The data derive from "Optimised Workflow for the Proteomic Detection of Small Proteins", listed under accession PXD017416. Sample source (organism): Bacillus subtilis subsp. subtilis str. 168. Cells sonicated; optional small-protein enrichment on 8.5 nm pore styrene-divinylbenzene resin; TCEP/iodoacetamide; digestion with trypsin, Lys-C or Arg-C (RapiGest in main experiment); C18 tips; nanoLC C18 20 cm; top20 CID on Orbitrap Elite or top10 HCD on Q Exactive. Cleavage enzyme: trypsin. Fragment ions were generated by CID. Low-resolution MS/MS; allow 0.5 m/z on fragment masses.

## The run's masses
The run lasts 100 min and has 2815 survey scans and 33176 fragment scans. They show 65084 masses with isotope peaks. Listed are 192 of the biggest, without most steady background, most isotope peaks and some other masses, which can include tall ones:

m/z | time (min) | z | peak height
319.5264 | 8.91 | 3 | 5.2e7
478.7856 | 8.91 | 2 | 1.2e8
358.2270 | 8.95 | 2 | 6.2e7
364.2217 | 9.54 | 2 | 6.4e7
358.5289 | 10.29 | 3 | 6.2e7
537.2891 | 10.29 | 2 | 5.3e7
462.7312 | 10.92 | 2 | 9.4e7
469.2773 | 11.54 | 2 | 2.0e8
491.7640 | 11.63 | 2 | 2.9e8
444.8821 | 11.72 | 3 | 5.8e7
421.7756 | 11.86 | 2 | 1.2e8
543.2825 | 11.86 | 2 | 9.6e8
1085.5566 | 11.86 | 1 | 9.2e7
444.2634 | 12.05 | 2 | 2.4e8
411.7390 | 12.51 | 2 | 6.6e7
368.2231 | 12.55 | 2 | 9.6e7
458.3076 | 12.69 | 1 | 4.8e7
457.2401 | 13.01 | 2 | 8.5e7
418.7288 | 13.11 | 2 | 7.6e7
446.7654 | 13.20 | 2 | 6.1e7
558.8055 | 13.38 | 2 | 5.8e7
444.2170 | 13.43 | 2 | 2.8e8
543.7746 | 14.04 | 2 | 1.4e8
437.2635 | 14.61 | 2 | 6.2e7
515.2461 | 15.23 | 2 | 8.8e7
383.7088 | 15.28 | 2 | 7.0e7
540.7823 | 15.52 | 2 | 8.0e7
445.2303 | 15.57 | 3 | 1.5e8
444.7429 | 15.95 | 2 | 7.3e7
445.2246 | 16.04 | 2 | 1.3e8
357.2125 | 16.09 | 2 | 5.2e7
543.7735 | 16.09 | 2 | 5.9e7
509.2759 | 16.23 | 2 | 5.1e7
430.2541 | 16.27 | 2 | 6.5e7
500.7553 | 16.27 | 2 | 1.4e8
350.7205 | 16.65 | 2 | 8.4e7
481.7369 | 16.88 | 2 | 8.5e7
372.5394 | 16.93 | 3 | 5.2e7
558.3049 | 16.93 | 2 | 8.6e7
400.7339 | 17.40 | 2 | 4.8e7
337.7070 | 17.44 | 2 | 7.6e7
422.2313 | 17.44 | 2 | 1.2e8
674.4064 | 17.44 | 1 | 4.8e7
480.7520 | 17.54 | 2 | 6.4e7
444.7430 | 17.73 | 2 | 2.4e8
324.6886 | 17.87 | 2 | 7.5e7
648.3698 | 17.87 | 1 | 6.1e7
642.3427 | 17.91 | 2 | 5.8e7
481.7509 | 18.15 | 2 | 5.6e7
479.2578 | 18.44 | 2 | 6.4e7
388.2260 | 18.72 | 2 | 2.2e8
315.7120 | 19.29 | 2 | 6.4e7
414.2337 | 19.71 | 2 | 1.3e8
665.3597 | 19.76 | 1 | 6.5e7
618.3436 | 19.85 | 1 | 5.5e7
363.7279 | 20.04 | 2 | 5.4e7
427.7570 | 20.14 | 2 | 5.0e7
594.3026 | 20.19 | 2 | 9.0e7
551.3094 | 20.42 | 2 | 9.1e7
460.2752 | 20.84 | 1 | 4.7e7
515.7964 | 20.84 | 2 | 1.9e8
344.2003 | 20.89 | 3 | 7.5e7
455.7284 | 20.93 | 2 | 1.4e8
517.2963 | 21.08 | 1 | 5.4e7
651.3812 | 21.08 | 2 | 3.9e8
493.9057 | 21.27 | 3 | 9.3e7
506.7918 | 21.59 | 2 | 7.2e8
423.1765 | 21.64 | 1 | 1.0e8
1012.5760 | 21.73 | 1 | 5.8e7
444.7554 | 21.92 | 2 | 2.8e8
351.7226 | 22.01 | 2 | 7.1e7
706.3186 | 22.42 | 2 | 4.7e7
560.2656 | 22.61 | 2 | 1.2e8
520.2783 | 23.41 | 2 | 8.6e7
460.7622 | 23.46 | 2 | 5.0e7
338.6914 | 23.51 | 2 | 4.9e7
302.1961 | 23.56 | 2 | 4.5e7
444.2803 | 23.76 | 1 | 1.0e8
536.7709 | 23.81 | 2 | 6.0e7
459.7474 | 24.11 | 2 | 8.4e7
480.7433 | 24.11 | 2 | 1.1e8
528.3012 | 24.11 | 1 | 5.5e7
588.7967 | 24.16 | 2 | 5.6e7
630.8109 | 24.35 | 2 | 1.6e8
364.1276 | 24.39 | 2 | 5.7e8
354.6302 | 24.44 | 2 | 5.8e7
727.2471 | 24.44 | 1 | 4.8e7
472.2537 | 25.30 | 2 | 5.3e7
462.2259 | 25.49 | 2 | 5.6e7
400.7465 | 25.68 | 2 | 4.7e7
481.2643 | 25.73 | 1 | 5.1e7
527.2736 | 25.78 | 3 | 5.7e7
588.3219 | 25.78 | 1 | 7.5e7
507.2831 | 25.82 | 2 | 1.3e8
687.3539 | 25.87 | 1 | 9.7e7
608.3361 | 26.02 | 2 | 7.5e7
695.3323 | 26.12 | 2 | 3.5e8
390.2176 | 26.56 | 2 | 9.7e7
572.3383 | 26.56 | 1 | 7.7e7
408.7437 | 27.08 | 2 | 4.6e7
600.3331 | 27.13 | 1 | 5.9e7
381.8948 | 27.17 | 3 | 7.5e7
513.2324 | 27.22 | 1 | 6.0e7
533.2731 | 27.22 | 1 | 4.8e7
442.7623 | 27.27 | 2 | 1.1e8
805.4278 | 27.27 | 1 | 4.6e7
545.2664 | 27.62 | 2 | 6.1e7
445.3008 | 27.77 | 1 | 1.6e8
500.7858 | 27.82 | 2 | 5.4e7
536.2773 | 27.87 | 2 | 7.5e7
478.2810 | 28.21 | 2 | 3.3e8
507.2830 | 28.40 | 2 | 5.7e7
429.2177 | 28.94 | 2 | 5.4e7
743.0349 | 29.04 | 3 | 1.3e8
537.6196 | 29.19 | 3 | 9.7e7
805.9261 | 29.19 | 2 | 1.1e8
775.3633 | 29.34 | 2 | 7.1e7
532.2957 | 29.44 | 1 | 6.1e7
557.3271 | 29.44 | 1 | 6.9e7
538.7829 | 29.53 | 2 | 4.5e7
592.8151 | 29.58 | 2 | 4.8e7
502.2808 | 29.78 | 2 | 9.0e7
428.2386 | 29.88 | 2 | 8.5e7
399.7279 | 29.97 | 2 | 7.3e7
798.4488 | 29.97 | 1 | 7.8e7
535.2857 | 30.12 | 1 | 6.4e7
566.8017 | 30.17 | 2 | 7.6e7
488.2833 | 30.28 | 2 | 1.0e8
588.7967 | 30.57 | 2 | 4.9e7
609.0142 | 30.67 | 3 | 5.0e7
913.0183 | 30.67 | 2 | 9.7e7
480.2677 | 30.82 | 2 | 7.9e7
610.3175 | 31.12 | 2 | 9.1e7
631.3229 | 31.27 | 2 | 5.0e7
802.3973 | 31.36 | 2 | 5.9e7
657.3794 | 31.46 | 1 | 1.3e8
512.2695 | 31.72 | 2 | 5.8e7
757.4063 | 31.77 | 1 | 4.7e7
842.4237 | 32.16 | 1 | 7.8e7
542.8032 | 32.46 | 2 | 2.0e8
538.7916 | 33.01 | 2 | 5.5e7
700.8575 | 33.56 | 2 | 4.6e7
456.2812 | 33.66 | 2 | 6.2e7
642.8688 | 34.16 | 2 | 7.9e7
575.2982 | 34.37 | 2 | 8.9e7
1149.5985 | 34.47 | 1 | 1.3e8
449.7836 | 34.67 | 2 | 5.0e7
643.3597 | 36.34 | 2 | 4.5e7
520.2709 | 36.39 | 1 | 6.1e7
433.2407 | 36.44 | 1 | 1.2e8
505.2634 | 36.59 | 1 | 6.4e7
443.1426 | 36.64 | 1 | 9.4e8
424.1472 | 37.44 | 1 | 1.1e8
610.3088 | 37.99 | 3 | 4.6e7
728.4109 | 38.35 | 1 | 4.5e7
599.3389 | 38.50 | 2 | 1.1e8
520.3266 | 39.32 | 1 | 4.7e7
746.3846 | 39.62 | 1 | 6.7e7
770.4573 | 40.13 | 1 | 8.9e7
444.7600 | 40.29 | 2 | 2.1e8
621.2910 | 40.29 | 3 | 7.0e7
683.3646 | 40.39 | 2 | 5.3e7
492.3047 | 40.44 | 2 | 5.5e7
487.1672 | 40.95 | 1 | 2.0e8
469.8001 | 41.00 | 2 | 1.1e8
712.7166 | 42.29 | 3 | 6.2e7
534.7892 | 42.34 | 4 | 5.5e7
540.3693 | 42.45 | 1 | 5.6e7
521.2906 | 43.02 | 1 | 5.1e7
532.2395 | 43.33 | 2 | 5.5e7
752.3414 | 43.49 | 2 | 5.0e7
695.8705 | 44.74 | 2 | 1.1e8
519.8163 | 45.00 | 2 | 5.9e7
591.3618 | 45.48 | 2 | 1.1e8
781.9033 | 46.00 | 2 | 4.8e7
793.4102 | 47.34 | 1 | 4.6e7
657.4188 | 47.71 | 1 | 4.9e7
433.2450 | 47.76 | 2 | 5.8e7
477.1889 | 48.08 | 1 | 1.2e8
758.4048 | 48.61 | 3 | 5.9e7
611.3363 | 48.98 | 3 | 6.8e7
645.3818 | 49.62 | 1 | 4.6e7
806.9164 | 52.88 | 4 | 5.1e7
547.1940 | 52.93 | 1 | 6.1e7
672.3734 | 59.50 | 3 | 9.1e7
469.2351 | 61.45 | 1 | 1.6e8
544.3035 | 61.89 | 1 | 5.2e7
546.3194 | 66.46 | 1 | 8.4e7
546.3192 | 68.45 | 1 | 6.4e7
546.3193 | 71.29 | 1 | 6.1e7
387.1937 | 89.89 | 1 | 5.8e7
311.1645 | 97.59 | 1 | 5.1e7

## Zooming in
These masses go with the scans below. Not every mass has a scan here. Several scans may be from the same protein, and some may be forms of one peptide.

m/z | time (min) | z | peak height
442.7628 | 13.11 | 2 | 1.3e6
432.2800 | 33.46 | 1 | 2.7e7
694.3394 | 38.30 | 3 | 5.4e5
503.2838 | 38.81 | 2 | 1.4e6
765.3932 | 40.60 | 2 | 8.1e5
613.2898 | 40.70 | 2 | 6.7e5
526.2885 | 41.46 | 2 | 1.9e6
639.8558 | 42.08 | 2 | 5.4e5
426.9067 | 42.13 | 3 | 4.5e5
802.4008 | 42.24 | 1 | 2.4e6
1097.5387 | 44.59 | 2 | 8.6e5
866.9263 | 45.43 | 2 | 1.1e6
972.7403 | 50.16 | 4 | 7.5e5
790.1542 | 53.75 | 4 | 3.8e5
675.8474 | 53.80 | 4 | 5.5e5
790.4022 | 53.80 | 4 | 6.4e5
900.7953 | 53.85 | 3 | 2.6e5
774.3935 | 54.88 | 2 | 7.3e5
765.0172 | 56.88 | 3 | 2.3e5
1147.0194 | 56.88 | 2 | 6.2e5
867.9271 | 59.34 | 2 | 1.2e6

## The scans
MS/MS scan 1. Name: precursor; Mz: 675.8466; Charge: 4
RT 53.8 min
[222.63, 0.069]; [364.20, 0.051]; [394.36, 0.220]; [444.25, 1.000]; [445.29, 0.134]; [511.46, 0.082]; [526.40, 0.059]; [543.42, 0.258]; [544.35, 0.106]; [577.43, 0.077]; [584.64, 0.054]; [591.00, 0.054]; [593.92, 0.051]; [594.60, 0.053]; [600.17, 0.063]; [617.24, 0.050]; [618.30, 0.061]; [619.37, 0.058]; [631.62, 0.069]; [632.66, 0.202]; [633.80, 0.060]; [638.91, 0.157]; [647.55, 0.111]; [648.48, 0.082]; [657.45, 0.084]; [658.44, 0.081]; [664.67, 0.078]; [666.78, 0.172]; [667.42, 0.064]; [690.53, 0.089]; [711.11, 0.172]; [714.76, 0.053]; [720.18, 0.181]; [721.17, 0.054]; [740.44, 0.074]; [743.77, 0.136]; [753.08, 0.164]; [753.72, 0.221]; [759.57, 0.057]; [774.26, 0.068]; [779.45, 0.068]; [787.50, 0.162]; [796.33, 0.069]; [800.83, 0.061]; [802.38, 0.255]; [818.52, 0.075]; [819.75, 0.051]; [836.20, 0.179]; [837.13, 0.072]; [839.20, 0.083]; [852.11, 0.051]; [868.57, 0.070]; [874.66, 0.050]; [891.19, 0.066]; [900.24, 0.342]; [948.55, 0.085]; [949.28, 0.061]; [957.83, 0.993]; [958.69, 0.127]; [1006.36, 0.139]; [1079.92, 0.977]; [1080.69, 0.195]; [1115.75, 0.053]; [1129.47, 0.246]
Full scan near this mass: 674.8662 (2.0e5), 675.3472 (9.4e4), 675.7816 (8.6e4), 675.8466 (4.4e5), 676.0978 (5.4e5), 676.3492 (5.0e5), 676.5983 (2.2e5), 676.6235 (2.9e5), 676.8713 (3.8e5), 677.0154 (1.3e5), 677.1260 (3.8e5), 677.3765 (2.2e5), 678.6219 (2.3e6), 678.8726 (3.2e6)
Top hit: GYLHLPELTEEKFLQDPFVPGDR
Match confidence: 0.99
Other candidates: none in contention
From: Surfactin synthase subunit 1 (srfAA, P27206)
Assigned peaks: 394.36 y7²⁺, 444.25 y4, 445.29 y4 M+1, 526.40 y5-NH3, 543.42 y5, 544.35 y5 M+1, 577.43 b10²⁺, 638.91 b16³⁺, 690.53 y6, 720.18 b18³⁺, 779.45 b13²⁺, 787.50 y7, 836.20 b14²⁺, 839.20 y14²⁺, 900.24 b15²⁺, 948.55 b16-H2O²⁺, 957.83 b16²⁺, 1006.36 b17²⁺, 1079.92 b18²⁺, 1115.75 y19²⁺, 1129.47 b19²⁺

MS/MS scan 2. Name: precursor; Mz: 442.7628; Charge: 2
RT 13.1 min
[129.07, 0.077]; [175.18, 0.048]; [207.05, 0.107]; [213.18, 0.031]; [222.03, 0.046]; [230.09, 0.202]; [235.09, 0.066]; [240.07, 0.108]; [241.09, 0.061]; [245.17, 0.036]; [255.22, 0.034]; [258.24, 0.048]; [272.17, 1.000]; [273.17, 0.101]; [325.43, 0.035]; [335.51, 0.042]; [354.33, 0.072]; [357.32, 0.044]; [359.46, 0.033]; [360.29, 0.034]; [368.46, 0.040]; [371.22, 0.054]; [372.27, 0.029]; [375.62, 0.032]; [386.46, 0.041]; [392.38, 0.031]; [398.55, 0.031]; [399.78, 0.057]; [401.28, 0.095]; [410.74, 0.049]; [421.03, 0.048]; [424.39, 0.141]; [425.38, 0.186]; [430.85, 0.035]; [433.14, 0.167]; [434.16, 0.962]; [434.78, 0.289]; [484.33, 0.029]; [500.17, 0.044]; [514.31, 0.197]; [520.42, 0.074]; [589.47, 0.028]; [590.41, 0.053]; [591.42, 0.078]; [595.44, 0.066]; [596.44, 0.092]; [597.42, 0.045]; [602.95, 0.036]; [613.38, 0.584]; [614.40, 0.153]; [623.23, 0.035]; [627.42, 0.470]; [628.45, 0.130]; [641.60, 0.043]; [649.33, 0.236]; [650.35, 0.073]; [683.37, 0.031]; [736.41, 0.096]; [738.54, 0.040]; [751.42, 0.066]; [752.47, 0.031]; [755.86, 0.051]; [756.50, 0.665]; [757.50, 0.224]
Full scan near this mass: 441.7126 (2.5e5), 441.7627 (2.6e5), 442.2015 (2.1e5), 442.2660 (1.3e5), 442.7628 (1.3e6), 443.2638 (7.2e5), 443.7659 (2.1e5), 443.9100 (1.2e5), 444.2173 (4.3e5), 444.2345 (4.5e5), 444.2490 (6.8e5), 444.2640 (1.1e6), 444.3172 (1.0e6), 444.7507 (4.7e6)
Top hit: KEILEPR
Match confidence: 0.99
Other candidates: none in contention
From: dITP/XTP pyrophosphatase (ysnA, P94558)
Assigned peaks: 175.18 y1, 230.09 a2, 240.07 b2-H2O, 255.22 y2-NH3, 258.24 b2, 272.17 y2, 371.22 b3, 401.28 y3, 434.16 precursor-H2O²⁺, 484.33 b4, 514.31 y4, 595.44 b5-H2O, 596.44 b5-NH3, 597.42 b5-NH3 M+1, 613.38 b5, 614.40 b5 M+1, 627.42 y5, 628.45 y5 M+1, 756.50 y6, 757.50 y6 M+1

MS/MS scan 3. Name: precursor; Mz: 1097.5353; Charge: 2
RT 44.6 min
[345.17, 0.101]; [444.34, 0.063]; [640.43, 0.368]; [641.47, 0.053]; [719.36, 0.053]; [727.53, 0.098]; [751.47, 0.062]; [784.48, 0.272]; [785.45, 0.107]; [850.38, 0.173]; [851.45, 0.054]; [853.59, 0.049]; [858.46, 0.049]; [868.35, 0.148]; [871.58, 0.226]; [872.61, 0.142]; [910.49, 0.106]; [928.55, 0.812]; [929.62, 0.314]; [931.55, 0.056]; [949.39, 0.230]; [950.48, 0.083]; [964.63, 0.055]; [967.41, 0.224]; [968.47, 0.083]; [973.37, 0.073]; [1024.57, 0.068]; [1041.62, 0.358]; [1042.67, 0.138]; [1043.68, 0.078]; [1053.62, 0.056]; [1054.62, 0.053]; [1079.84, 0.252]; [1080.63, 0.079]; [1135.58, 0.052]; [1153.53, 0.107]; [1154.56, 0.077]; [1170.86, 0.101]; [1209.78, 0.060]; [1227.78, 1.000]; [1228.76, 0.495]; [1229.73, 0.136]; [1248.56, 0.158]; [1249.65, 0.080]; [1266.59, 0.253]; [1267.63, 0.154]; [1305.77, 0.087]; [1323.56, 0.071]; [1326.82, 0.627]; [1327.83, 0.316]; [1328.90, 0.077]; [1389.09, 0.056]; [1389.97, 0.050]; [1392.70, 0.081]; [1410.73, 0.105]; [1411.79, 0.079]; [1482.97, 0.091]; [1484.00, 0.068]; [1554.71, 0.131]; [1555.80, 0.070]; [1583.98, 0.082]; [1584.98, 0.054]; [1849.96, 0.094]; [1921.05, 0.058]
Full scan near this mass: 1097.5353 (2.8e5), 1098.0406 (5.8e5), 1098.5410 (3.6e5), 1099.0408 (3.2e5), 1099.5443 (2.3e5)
Top hit: TFSDC[+57.0215]TGVVGEIGSGSPVVAVR
Match confidence: 0.99
Other candidates: none in contention
From: Amidohydrolase AmhX (amhX, P54983)
Assigned peaks: 345.17 y3, 444.34 y4, 640.43 y6, 641.47 y6 M+1, 727.53 y7, 751.47 b7-H2O, 784.48 y8, 785.45 y8 M+1, 850.38 b8-H2O, 851.45 b8-H2O M+1, 853.59 y9-H2O, 868.35 b8, 871.58 y9, 910.49 y10-H2O, 928.55 y10, 929.62 y10 M+1, 949.39 b9-H2O, 950.48 b9-H2O M+1, 964.63 y20-H2O²⁺, 967.41 b9, 968.47 b9 M+1, 973.37 y20²⁺, 1041.62 y11, 1042.67 y11 M+1, 1135.58 b11-H2O, 1153.53 b11, 1154.56 b11 M+1, 1170.86 y12, 1209.78 y13-H2O, 1227.78 y13, 1228.76 y13 M+1, 1248.56 b12-H2O, 1249.65 b12-H2O M+1, 1266.59 b12, 1267.63 b12 M+1, 1323.56 b13, 1326.82 y14, 1327.83 y14 M+1, 1392.70 b14-H2O, 1410.73 b14, 1411.79 b14 M+1, 1482.97 y16, 1484.00 y16 M+1, 1554.71 b16, 1555.80 b16 M+1, 1583.98 y17, 1584.98 y17 M+1, 1849.96 b19, 1921.05 b20

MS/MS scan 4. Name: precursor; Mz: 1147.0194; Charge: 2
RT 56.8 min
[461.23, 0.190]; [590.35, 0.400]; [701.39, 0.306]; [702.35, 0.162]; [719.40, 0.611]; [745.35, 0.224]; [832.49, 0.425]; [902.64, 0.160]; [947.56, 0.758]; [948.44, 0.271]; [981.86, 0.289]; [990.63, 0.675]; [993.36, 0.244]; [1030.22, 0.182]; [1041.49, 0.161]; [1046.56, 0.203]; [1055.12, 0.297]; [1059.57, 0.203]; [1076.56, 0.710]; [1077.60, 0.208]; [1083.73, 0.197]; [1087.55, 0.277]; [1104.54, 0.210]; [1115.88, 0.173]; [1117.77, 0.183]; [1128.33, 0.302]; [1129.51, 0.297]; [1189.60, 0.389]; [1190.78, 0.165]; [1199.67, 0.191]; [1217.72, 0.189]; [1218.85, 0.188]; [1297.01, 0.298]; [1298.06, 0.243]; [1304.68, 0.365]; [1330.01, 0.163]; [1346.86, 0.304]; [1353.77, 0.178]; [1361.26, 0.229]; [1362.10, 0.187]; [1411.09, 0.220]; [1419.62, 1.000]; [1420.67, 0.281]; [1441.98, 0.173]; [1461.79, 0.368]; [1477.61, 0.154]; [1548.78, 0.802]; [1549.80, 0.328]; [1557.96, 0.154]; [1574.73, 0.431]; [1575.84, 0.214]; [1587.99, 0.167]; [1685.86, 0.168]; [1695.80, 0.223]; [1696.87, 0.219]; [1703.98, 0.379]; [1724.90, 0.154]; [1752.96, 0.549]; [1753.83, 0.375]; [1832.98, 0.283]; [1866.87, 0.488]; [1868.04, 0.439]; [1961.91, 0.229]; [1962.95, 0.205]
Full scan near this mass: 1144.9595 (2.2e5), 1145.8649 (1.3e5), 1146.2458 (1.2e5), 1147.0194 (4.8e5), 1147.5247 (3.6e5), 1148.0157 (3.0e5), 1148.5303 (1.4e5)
Top hit: AIEINGFEDDLEDLEEEAKN
Match confidence: 0.99
Other candidates: none in contention
From: Phage-like element PBSX protein XkdN (xkdN, P54333)
Assigned peaks: 461.23 y4, 590.35 y5, 701.39 y6-H2O or y12-H2O²⁺, 719.40 y6, 745.35 b7, 832.49 y7, 947.56 y8, 948.44 y8 M+1, 990.63 y17²⁺, 1055.12 y18²⁺, 1059.57 y9-NH3, 1076.56 y9, 1077.60 y9 M+1, 1087.55 b10-NH3, 1104.54 b10, 1189.60 y10, 1190.78 y10 M+1, 1199.67 b11-H2O, 1217.72 b11, 1304.68 y11, 1419.62 y12, 1420.67 y12 M+1, 1461.79 b13, 1548.78 y13, 1549.80 y13 M+1, 1574.73 b14, 1575.84 b14 M+1, 1685.86 b15-H2O, 1695.80 y14, 1696.87 y14 M+1, 1703.98 b15, 1752.96 y15, 1753.83 y15 M+1, 1832.98 b16, 1866.87 y16, 1868.04 y16 M+1, 1961.91 b17

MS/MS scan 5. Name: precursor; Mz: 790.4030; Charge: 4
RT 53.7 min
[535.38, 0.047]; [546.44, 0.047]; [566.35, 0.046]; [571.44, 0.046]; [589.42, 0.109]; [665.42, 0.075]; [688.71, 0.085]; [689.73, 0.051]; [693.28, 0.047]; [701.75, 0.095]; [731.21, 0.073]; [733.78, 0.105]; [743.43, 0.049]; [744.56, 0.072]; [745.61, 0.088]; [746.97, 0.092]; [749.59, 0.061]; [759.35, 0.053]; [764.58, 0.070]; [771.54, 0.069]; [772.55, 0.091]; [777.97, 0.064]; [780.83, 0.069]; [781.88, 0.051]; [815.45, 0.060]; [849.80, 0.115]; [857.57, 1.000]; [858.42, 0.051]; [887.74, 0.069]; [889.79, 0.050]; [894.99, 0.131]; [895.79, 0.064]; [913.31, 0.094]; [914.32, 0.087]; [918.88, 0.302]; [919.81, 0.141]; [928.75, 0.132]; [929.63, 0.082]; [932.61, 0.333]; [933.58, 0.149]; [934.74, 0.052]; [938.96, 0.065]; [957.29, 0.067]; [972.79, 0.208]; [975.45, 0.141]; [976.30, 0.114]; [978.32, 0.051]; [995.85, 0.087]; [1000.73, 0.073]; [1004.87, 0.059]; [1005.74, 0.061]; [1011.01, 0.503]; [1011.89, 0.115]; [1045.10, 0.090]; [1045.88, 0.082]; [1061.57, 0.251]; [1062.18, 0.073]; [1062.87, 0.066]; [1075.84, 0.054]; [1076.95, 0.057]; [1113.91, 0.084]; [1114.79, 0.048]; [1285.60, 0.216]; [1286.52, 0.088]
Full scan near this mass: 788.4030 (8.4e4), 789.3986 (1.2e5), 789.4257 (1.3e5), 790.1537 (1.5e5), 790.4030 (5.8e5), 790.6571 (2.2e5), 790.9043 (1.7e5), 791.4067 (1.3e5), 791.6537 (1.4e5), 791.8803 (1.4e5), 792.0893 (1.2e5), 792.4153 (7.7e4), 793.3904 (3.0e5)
Top hit: KDMTIPELFQEKAELLSDHPAVVFEDR selected as M+1
Match confidence: 0.90
Other candidates: KDMTIPELFQ[+0.9840]EKAELLSDHPAVVFEDR [0.05]
From: Surfactin synthase subunit 1 (srfAA, P27206)
Assigned peaks under the best match: 566.35 y4, 571.44 b5-H2O, 589.42 b5, 665.42 y5, 749.59 y13²⁺, 764.58 y6, 815.45 b7, 849.80 y15²⁺, 857.57 y22³⁺, 887.74 b15²⁺, 894.99 y23³⁺, 928.75 b8 or y24³⁺, 932.61 y8, 933.58 y8 M+1, 978.32 y17²⁺, 1045.10 b18²⁺, 1075.84 b9, 1113.91 b19²⁺, 1285.60 y22²⁺

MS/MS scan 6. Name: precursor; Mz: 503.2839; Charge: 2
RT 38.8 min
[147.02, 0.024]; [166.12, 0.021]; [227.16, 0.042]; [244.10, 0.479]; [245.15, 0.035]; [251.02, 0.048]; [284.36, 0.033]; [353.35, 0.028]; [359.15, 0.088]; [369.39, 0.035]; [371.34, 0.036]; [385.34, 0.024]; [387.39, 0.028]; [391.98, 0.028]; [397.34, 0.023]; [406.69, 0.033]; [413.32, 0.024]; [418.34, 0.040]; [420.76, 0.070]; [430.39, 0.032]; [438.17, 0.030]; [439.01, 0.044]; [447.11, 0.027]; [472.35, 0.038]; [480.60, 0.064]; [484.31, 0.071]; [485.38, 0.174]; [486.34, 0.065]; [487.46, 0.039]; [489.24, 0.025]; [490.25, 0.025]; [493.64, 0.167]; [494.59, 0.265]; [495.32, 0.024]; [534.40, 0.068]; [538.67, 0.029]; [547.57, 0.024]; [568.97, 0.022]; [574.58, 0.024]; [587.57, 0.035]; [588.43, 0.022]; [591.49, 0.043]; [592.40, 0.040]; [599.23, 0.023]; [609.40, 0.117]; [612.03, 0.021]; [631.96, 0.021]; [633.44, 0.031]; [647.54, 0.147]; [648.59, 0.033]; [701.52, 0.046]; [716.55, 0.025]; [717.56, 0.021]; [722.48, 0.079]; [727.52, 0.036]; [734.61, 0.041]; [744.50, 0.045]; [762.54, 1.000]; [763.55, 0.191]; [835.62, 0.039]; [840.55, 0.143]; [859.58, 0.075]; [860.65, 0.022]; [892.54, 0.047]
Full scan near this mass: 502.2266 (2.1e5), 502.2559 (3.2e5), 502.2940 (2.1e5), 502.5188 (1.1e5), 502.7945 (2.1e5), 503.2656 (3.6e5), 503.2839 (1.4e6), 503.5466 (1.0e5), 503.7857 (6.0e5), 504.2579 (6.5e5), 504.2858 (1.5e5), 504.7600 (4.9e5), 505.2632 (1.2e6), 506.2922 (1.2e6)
Top hit: LGLIHIDPQ
Match confidence: 0.90
Other candidates: none in contention
From: Amidohydrolase AmhX (amhX, P54983)
Assigned peaks: 227.16 y2-NH3, 244.10 y2, 284.36 b3, 359.15 y3, 369.39 a4, 397.34 b4, 472.35 y4, 494.59 precursor-H2O²⁺, 534.40 b5, 609.40 y5, 647.54 b6, 648.59 b6 M+1, 722.48 y6, 744.50 b7-H2O, 762.54 b7, 763.55 b7 M+1, 835.62 y7, 859.58 b8, 860.65 b8 M+1, 892.54 y8

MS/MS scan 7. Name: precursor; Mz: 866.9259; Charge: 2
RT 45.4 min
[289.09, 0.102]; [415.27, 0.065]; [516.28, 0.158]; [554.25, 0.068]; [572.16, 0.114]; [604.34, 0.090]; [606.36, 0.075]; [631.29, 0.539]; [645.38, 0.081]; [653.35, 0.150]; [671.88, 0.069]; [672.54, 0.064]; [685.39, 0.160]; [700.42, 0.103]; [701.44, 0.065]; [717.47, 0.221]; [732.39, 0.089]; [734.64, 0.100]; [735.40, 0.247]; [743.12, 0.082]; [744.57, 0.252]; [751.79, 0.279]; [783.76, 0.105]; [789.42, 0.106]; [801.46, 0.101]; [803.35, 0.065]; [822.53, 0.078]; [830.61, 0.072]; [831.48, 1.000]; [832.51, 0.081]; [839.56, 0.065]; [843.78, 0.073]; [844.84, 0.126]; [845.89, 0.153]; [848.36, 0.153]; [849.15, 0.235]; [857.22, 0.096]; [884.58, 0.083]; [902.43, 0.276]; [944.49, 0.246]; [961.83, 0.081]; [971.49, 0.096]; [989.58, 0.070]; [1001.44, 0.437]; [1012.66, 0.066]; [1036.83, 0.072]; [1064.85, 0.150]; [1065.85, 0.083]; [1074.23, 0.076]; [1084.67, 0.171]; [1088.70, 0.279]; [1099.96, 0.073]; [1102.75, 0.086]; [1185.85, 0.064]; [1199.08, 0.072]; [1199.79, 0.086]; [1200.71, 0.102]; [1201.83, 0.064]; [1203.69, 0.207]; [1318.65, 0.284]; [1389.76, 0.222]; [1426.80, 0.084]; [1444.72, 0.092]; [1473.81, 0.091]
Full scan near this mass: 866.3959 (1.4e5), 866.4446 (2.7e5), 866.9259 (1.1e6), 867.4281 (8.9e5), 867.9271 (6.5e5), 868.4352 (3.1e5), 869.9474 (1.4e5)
Top hit: MVIADDSGLSIDNLGGR
Match confidence: 0.99
Other candidates: none in contention
From: dITP/XTP pyrophosphatase (ysnA, P94558)
Assigned peaks: 289.09 y3, 415.27 b4, 516.28 y5, 631.29 y6, 645.38 b6, 732.39 b7, 744.57 y7, 789.42 b8, 801.46 y16²⁺, 831.48 y8, 832.51 y8 M+1, 884.58 b9-H2O, 902.43 b9, 944.49 y9, 971.49 b10-H2O, 989.58 b10, 1001.44 y10, 1084.67 b11-H2O, 1088.70 y11, 1102.75 b11, 1203.69 y12, 1318.65 y13, 1389.76 y14, 1426.80 b14-H2O, 1444.72 b14, 1473.81 a15

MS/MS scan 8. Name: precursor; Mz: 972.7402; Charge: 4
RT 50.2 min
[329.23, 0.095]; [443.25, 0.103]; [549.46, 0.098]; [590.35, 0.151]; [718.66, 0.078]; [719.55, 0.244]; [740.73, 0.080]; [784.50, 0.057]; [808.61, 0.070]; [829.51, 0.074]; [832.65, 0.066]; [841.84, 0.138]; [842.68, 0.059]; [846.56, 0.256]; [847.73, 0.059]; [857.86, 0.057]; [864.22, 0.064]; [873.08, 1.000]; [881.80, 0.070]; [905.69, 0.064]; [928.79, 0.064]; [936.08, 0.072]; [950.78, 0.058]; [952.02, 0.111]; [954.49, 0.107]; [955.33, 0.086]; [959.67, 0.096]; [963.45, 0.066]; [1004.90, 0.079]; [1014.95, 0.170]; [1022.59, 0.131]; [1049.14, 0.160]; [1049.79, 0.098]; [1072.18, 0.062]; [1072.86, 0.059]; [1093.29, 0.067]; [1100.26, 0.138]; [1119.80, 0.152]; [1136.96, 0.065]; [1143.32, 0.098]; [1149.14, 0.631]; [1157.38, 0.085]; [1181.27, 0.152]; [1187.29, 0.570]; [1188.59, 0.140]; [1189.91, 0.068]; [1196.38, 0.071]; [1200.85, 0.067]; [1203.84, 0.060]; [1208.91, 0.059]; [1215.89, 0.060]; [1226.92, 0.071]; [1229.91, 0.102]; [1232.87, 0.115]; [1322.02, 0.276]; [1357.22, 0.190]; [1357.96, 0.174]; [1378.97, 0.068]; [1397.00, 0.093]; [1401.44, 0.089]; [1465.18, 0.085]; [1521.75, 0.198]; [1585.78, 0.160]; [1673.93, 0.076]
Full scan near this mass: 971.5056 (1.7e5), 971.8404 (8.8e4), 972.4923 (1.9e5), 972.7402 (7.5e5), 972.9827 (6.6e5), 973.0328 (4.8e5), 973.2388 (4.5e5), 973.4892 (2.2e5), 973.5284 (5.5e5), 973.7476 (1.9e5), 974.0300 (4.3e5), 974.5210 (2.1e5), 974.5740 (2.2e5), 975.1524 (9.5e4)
Top hit: LLEDAAADPEKPISEYKLLSEEEAASQIQQFNPGR selected as M+1
Match confidence: 0.65
Other candidates: LLEDAAADPEKPISEYKLLSEEEAASQ[+0.9840]IQQFNPGR [0.20]
From: Surfactin synthase subunit 1 (srfAA, P27206)
Assigned peaks under the best match: 329.23 y3, 443.25 y4, 590.35 y5, 829.51 y7-NH3, 846.56 y7, 847.73 y7 M+1, 936.08 b17²⁺, 959.67 y8, 1014.95 b28³⁺, 1049.14 b19²⁺, 1100.26 b30³⁺, 1149.14 b31³⁺, 1157.38 b21²⁺, 1187.29 b32³⁺, 1322.02 b24²⁺, 1357.22 b25²⁺, 1465.18 b27²⁺, 1521.75 b28²⁺, 1585.78 b29²⁺

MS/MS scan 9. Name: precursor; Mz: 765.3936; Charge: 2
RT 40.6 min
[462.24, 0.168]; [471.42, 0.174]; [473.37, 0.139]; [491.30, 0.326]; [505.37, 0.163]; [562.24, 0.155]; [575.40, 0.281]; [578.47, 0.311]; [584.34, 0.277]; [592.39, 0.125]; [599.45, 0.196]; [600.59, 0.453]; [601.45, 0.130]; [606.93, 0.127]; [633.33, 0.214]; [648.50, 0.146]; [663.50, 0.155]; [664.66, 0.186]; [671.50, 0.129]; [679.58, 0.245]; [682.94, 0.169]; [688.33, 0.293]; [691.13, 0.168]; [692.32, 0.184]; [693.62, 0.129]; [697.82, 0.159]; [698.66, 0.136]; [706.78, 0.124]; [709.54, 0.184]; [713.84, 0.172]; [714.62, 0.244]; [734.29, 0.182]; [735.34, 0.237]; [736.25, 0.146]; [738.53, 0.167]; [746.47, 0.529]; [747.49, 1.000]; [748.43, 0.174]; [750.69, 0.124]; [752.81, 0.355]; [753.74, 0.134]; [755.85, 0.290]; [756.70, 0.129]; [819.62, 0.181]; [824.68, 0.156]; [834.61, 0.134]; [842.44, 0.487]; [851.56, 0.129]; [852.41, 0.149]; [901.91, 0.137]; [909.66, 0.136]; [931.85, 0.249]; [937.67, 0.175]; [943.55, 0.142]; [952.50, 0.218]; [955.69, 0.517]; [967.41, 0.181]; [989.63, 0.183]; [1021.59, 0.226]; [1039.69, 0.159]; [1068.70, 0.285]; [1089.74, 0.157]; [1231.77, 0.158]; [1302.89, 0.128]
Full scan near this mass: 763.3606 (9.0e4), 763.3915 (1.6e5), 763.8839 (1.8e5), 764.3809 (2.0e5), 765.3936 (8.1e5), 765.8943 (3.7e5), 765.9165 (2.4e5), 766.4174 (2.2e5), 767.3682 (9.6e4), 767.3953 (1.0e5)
Top hit: NLAYIIYTSGTTGR
Match confidence: 0.99
Other candidates: none in contention
From: Surfactin synthase subunit 1 (srfAA, P27206)
Assigned peaks: 462.24 b4, 473.37 y5-H2O, 491.30 y5, 575.40 b5, 578.47 y6, 671.50 b6-NH3, 679.58 y7, 688.33 b6, 834.61 b7-NH3, 842.44 y8, 851.56 b7, 952.50 b8, 955.69 y9, 1021.59 b9-H2O, 1039.69 b9, 1068.70 y10, 1231.77 y11, 1302.89 y12

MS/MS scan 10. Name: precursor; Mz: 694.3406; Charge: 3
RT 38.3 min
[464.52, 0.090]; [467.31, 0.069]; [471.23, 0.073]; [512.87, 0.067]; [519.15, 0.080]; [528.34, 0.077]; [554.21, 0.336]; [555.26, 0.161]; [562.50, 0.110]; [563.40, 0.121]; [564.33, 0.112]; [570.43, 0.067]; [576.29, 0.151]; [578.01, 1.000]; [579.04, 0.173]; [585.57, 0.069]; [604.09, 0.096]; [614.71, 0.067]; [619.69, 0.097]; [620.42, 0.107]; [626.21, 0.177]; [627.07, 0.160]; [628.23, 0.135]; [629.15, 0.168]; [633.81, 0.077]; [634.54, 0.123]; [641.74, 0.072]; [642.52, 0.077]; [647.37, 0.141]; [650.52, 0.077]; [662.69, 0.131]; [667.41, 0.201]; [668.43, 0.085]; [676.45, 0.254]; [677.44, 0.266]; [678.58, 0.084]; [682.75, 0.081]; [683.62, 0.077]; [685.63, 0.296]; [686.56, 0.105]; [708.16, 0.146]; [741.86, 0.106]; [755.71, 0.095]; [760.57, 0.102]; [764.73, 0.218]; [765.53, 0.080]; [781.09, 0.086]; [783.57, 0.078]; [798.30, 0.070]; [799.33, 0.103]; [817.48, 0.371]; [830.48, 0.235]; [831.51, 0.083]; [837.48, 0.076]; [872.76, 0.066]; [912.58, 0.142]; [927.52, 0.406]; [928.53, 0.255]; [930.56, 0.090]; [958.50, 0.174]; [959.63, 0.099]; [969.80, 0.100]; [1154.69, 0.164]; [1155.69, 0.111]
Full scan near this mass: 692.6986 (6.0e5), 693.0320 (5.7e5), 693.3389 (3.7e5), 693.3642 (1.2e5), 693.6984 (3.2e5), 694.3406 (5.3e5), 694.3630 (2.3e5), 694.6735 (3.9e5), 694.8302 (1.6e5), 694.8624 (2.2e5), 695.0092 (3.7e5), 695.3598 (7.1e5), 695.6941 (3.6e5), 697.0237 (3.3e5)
Top hit: LRLDENGEPVQYISEYR
Match confidence: 0.99
Other candidates: none in contention
From: Surfactin synthase subunit 1 (srfAA, P27206)
Assigned peaks: 464.52 b8²⁺, 467.31 y3, 512.87 b9²⁺, 554.21 y4, 555.26 y4 M+1, 562.50 b10²⁺, 578.01 y9²⁺, 642.52 y10²⁺, 667.41 y5, 668.43 y5 M+1, 708.16 b12²⁺, 764.73 b13²⁺, 783.57 y13-H2O²⁺, 830.48 y6, 831.51 y6 M+1, 872.76 b15²⁺, 927.52 b8, 928.53 b8 M+1, 958.50 y7, 959.63 y7 M+1, 1154.69 y9, 1155.69 y9 M+1

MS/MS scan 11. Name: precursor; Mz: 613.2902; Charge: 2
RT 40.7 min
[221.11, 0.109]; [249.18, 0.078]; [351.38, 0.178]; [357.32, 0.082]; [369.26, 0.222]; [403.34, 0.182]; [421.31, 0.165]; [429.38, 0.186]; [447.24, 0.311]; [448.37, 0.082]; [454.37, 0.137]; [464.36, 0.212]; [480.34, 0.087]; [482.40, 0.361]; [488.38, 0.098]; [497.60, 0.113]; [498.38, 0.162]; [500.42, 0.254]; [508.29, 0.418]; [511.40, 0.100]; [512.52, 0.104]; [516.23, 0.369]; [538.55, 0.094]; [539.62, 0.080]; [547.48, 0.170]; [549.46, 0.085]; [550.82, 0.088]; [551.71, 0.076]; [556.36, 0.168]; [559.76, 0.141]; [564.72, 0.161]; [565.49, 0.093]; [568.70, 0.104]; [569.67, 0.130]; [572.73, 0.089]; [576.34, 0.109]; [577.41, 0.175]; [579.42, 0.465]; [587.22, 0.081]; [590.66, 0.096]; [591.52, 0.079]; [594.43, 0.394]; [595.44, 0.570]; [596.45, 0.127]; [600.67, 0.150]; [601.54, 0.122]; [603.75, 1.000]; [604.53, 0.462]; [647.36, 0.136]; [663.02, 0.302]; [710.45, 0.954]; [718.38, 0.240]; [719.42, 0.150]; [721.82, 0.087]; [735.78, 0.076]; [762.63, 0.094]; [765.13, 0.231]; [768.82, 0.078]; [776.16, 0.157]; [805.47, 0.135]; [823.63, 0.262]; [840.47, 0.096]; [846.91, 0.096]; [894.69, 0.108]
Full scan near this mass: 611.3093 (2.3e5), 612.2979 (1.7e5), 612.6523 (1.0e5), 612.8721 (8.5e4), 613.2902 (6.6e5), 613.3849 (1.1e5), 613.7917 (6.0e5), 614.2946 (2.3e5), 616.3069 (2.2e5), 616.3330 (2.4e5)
Top hit: SDEAIMASFVR
Match confidence: 0.90
Other candidates: none in contention
From: Surfactin synthase subunit 1 (srfAA, P27206)
Assigned peaks: 403.34 y3-H2O or b4, 421.31 y3, 498.38 b5-H2O, 508.29 y4, 512.52 y9²⁺, 516.23 b5, 579.42 y5, 647.36 b6, 710.45 y6, 718.38 b7, 805.47 b8 or y7-H2O, 823.63 y7, 894.69 y8

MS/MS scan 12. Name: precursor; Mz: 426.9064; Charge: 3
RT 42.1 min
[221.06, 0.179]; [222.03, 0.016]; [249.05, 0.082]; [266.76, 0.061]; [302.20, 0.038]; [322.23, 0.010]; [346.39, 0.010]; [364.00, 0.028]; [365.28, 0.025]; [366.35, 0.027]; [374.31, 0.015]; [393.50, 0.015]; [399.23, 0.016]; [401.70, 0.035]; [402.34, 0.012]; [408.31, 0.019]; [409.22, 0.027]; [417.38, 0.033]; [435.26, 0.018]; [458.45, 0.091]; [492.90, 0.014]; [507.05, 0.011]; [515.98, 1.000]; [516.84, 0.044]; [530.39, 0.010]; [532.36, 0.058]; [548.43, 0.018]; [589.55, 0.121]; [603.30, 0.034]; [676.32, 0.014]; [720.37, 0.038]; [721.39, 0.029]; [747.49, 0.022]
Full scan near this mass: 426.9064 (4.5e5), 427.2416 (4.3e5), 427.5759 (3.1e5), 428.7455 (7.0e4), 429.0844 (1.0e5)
Top hit: TFDLAKAPLFR
Match confidence: 0.90
Other candidates: none in contention
From: Surfactin synthase subunit 1 (srfAA, P27206)
Assigned peaks: 221.06 a2, 249.05 b2, 266.76 y4²⁺, 302.20 y5²⁺, 364.00 b3, 365.28 b7-H2O²⁺, 366.35 y6²⁺, 401.70 y7²⁺, 417.38 y3-H2O, 458.45 y8²⁺, 515.98 y9²⁺, 532.36 y4, 589.55 y10²⁺, 603.30 y5, 747.49 b7

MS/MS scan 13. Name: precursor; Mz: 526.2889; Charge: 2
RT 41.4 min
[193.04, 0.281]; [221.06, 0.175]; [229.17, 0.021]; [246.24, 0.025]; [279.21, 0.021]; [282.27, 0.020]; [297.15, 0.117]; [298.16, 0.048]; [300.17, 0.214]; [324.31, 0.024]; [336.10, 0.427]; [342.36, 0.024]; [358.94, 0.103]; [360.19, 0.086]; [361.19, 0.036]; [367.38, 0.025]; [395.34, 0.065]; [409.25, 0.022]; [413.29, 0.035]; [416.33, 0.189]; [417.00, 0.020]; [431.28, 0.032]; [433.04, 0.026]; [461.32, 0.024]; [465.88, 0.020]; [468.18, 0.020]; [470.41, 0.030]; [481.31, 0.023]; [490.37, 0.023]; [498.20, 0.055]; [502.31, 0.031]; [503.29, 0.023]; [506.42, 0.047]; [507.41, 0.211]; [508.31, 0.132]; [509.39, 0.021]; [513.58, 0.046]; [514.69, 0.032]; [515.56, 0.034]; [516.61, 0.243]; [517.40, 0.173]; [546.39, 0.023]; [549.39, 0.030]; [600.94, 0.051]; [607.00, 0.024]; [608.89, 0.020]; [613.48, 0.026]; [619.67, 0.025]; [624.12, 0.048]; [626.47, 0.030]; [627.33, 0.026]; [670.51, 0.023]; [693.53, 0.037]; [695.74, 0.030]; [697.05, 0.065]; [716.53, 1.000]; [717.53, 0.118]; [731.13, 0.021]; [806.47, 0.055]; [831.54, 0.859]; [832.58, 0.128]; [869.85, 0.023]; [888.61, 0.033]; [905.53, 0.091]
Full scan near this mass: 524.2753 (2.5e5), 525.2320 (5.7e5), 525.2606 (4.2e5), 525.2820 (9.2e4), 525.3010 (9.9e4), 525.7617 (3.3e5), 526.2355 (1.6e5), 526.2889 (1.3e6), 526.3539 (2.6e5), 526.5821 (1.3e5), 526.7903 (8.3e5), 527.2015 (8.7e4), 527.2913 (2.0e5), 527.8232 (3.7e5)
Top hit: GYDPIFIVK
Match confidence: 0.99
Other candidates: none in contention
From: dITP/XTP pyrophosphatase (ysnA, P94558)
Assigned peaks: 193.04 a2, 221.06 b2, 229.17 y2-NH3, 246.24 y2, 336.10 b3, 342.36 y3-NH3, 358.94 y6²⁺, 416.33 y7²⁺, 506.42 y4, 546.39 b5, 716.53 y6, 717.53 y6 M+1, 806.47 b7, 831.54 y7, 832.58 y7 M+1, 905.53 b8

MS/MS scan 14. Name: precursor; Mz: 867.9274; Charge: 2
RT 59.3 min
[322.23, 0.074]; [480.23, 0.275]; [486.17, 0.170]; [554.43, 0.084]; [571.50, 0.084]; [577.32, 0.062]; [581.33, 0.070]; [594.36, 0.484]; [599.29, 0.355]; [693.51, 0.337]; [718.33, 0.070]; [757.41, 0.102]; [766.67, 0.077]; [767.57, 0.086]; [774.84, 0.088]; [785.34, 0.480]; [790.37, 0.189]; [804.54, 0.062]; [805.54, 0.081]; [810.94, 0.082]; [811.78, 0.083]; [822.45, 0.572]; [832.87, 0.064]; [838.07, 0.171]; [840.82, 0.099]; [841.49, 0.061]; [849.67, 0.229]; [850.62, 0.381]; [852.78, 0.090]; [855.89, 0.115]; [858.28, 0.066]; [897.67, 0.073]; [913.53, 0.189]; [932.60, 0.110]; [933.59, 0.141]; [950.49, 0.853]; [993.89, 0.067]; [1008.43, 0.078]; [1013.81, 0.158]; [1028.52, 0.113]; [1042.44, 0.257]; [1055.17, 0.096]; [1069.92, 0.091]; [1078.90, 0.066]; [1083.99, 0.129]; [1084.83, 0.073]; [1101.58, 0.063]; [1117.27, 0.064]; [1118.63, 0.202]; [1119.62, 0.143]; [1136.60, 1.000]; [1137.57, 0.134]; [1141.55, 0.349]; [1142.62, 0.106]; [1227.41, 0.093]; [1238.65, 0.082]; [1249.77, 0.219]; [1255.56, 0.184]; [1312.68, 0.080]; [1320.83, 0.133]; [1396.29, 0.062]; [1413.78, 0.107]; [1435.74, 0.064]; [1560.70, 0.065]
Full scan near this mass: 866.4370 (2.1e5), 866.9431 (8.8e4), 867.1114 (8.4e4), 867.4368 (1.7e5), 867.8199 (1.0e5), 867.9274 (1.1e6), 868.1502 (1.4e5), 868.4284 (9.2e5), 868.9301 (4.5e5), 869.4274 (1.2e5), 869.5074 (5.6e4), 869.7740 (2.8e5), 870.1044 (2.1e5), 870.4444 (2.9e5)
Top hit: ADIDALWQEVNGTFR
Match confidence: 0.99
Other candidates: none in contention
From: Amidohydrolase AmhX (amhX, P54983)
Assigned peaks: 322.23 y2, 480.23 y4, 486.17 b5, 577.32 y5-NH3, 581.33 b6-H2O, 594.36 y5, 599.29 b6, 693.51 y6, 718.33 y12²⁺, 757.41 a7, 774.84 y13²⁺, 785.34 b7, 804.54 y7-H2O, 822.45 y7, 913.53 b8, 950.49 y8, 1042.44 b9, 1118.63 y9-H2O, 1119.62 y9-H2O M+1, 1136.60 y9, 1137.57 y9 M+1, 1141.55 b10, 1142.62 b10 M+1, 1238.65 b11-NH3, 1249.77 y10, 1255.56 b11, 1312.68 b12, 1320.83 y11, 1413.78 b13, 1435.74 y12, 1560.70 b14

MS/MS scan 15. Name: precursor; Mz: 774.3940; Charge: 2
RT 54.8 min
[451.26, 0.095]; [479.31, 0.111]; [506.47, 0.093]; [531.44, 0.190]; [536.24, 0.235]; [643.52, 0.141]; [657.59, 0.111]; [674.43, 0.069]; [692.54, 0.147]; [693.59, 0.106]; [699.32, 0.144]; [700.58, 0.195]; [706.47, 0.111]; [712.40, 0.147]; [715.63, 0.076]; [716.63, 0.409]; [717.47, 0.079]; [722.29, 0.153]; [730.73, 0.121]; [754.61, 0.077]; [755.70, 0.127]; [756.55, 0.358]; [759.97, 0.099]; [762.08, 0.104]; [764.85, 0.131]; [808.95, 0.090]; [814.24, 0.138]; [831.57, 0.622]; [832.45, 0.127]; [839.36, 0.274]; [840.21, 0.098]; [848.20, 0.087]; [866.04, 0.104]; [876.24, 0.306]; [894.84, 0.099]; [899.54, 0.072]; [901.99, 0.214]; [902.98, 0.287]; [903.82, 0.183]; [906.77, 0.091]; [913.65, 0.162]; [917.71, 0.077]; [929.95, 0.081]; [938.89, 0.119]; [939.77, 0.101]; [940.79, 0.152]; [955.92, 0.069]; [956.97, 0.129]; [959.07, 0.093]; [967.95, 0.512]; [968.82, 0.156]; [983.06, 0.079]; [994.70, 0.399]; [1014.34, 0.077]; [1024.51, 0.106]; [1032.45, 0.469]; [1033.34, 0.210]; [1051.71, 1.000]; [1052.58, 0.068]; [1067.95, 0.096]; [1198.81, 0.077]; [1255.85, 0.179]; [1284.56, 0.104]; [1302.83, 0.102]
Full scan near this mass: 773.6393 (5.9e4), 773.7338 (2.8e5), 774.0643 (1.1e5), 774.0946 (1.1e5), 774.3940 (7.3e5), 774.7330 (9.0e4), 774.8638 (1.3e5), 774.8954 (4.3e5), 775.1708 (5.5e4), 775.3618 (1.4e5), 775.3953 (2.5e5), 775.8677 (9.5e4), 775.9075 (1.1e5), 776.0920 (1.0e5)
Compared with scan 13, the neutral mass is about 496.21 Da heavier. The peaks in common include scan 13's y4, y6 and y7. Shifted by that mass: scan 13's b7 to 1302.83 (b11 here).
Top hit: EYGFGYDPIFIVK
Match confidence: 0.99
Other candidates: none in contention
From: dITP/XTP pyrophosphatase (ysnA, P94558)
Assigned peaks: 479.31 b4-H2O, 506.47 y4, 536.24 b5-H2O, 699.32 b6-H2O, 716.63 y6, 831.57 y7, 994.70 y8, 1024.51 b9-H2O, 1051.71 y9, 1052.58 y9 M+1, 1198.81 y10, 1255.85 y11, 1302.83 b11

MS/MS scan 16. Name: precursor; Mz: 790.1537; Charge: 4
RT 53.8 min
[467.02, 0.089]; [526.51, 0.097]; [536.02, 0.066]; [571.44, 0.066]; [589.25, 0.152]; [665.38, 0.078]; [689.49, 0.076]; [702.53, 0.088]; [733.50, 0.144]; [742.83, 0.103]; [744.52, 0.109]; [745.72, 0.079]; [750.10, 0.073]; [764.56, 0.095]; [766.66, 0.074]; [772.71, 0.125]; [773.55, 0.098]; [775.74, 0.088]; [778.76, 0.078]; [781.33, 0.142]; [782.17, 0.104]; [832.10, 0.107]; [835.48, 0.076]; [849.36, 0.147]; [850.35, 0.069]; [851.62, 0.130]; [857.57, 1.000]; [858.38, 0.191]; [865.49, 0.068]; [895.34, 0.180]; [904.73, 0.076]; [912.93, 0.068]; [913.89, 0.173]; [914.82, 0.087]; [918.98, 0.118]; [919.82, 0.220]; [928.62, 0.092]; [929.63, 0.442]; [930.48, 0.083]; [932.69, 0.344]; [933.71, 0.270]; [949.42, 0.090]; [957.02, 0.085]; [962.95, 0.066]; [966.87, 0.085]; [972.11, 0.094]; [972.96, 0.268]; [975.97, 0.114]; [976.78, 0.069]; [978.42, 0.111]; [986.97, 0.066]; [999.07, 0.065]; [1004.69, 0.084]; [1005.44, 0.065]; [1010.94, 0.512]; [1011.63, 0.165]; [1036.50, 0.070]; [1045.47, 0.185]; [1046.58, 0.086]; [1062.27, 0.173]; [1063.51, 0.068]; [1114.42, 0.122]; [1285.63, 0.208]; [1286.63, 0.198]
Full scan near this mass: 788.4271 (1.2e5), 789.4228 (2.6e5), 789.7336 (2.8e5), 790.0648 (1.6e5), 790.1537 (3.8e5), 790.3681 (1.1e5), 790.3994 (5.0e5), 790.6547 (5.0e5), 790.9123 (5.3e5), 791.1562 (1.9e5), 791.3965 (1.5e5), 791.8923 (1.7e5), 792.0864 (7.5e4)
Top hit: KDMTIPELFQEKAELLSDHPAVVFEDR
Match confidence: 0.99
Other candidates: none in contention
From: Surfactin synthase subunit 1 (srfAA, P27206)
Assigned peaks: 467.02 y8²⁺, 571.44 b5-H2O, 589.25 b5, 665.38 y5, 764.56 y6, 766.66 b13²⁺, 832.10 b22³⁺, 835.48 y7, 849.36 y15²⁺, 857.57 y22³⁺, 913.89 y16²⁺ or b24³⁺, 928.62 b8 or y24³⁺, 932.69 y8, 957.02 b25³⁺, 978.42 y17²⁺ or b17-H2O²⁺, 1010.94 y26³⁺, 1045.47 b18²⁺, 1285.63 y22²⁺

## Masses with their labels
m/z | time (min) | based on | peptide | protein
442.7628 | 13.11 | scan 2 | KEILEPR | ysnA
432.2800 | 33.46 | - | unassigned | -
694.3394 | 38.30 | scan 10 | LRLDENGEPVQYISEYR | srfAA
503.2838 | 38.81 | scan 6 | LGLIHIDPQ | amhX
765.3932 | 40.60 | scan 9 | NLAYIIYTSGTTGR | srfAA
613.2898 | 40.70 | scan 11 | SDEAIMASFVR | srfAA
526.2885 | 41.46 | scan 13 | GYDPIFIVK | ysnA
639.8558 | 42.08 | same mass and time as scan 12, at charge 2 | TFDLAKAPLFR | srfAA
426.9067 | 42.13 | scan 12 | TFDLAKAPLFR | srfAA
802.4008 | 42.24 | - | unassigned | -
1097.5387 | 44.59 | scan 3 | TFSDC[+57.0215]TGVVGEIGSGSPVVAVR | amhX
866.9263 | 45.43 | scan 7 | MVIADDSGLSIDNLGGR | ysnA
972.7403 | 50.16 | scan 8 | LLEDAAADPEKPISEYKLLSEEEAASQIQQFNPGR selected as M+1 (uncertain) | srfAA
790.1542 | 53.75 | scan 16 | KDMTIPELFQEKAELLSDHPAVVFEDR | srfAA
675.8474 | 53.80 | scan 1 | GYLHLPELTEEKFLQDPFVPGDR | srfAA
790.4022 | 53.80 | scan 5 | KDMTIPELFQEKAELLSDHPAVVFEDR selected as M+1 | srfAA
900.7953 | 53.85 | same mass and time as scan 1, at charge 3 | GYLHLPELTEEKFLQDPFVPGDR | srfAA
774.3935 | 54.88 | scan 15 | EYGFGYDPIFIVK | ysnA
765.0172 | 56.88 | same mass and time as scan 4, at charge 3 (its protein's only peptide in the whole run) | AIEINGFEDDLEDLEEEAKN | xkdN (rests on one peptide)
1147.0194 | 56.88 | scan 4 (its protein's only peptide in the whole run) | AIEINGFEDDLEDLEEEAKN | xkdN (rests on one peptide)
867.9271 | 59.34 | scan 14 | ADIDALWQEVNGTFR | amhX

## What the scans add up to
- Scans 1, 5, 8, 9, 10, 11, 12 and 16: 7 peptides of Surfactin synthase subunit 1 (srfAA, P27206). These scans cover residues 65-81, 459-485, 600-613, 816-838, 1147-1168 and 1464-1498 of its 3587 residues.
- Scans 2, 7, 13 and 15: 4 peptides of dITP/XTP pyrophosphatase (ysnA, P94558). These scans cover residues 21-27, 68-84 and 153-165 of its 198 residues.
- Scans 3, 6 and 14: 3 peptides of Amidohydrolase AmhX (amhX, P54983). These scans cover residues 49-85 and 205-213 of its 383 residues.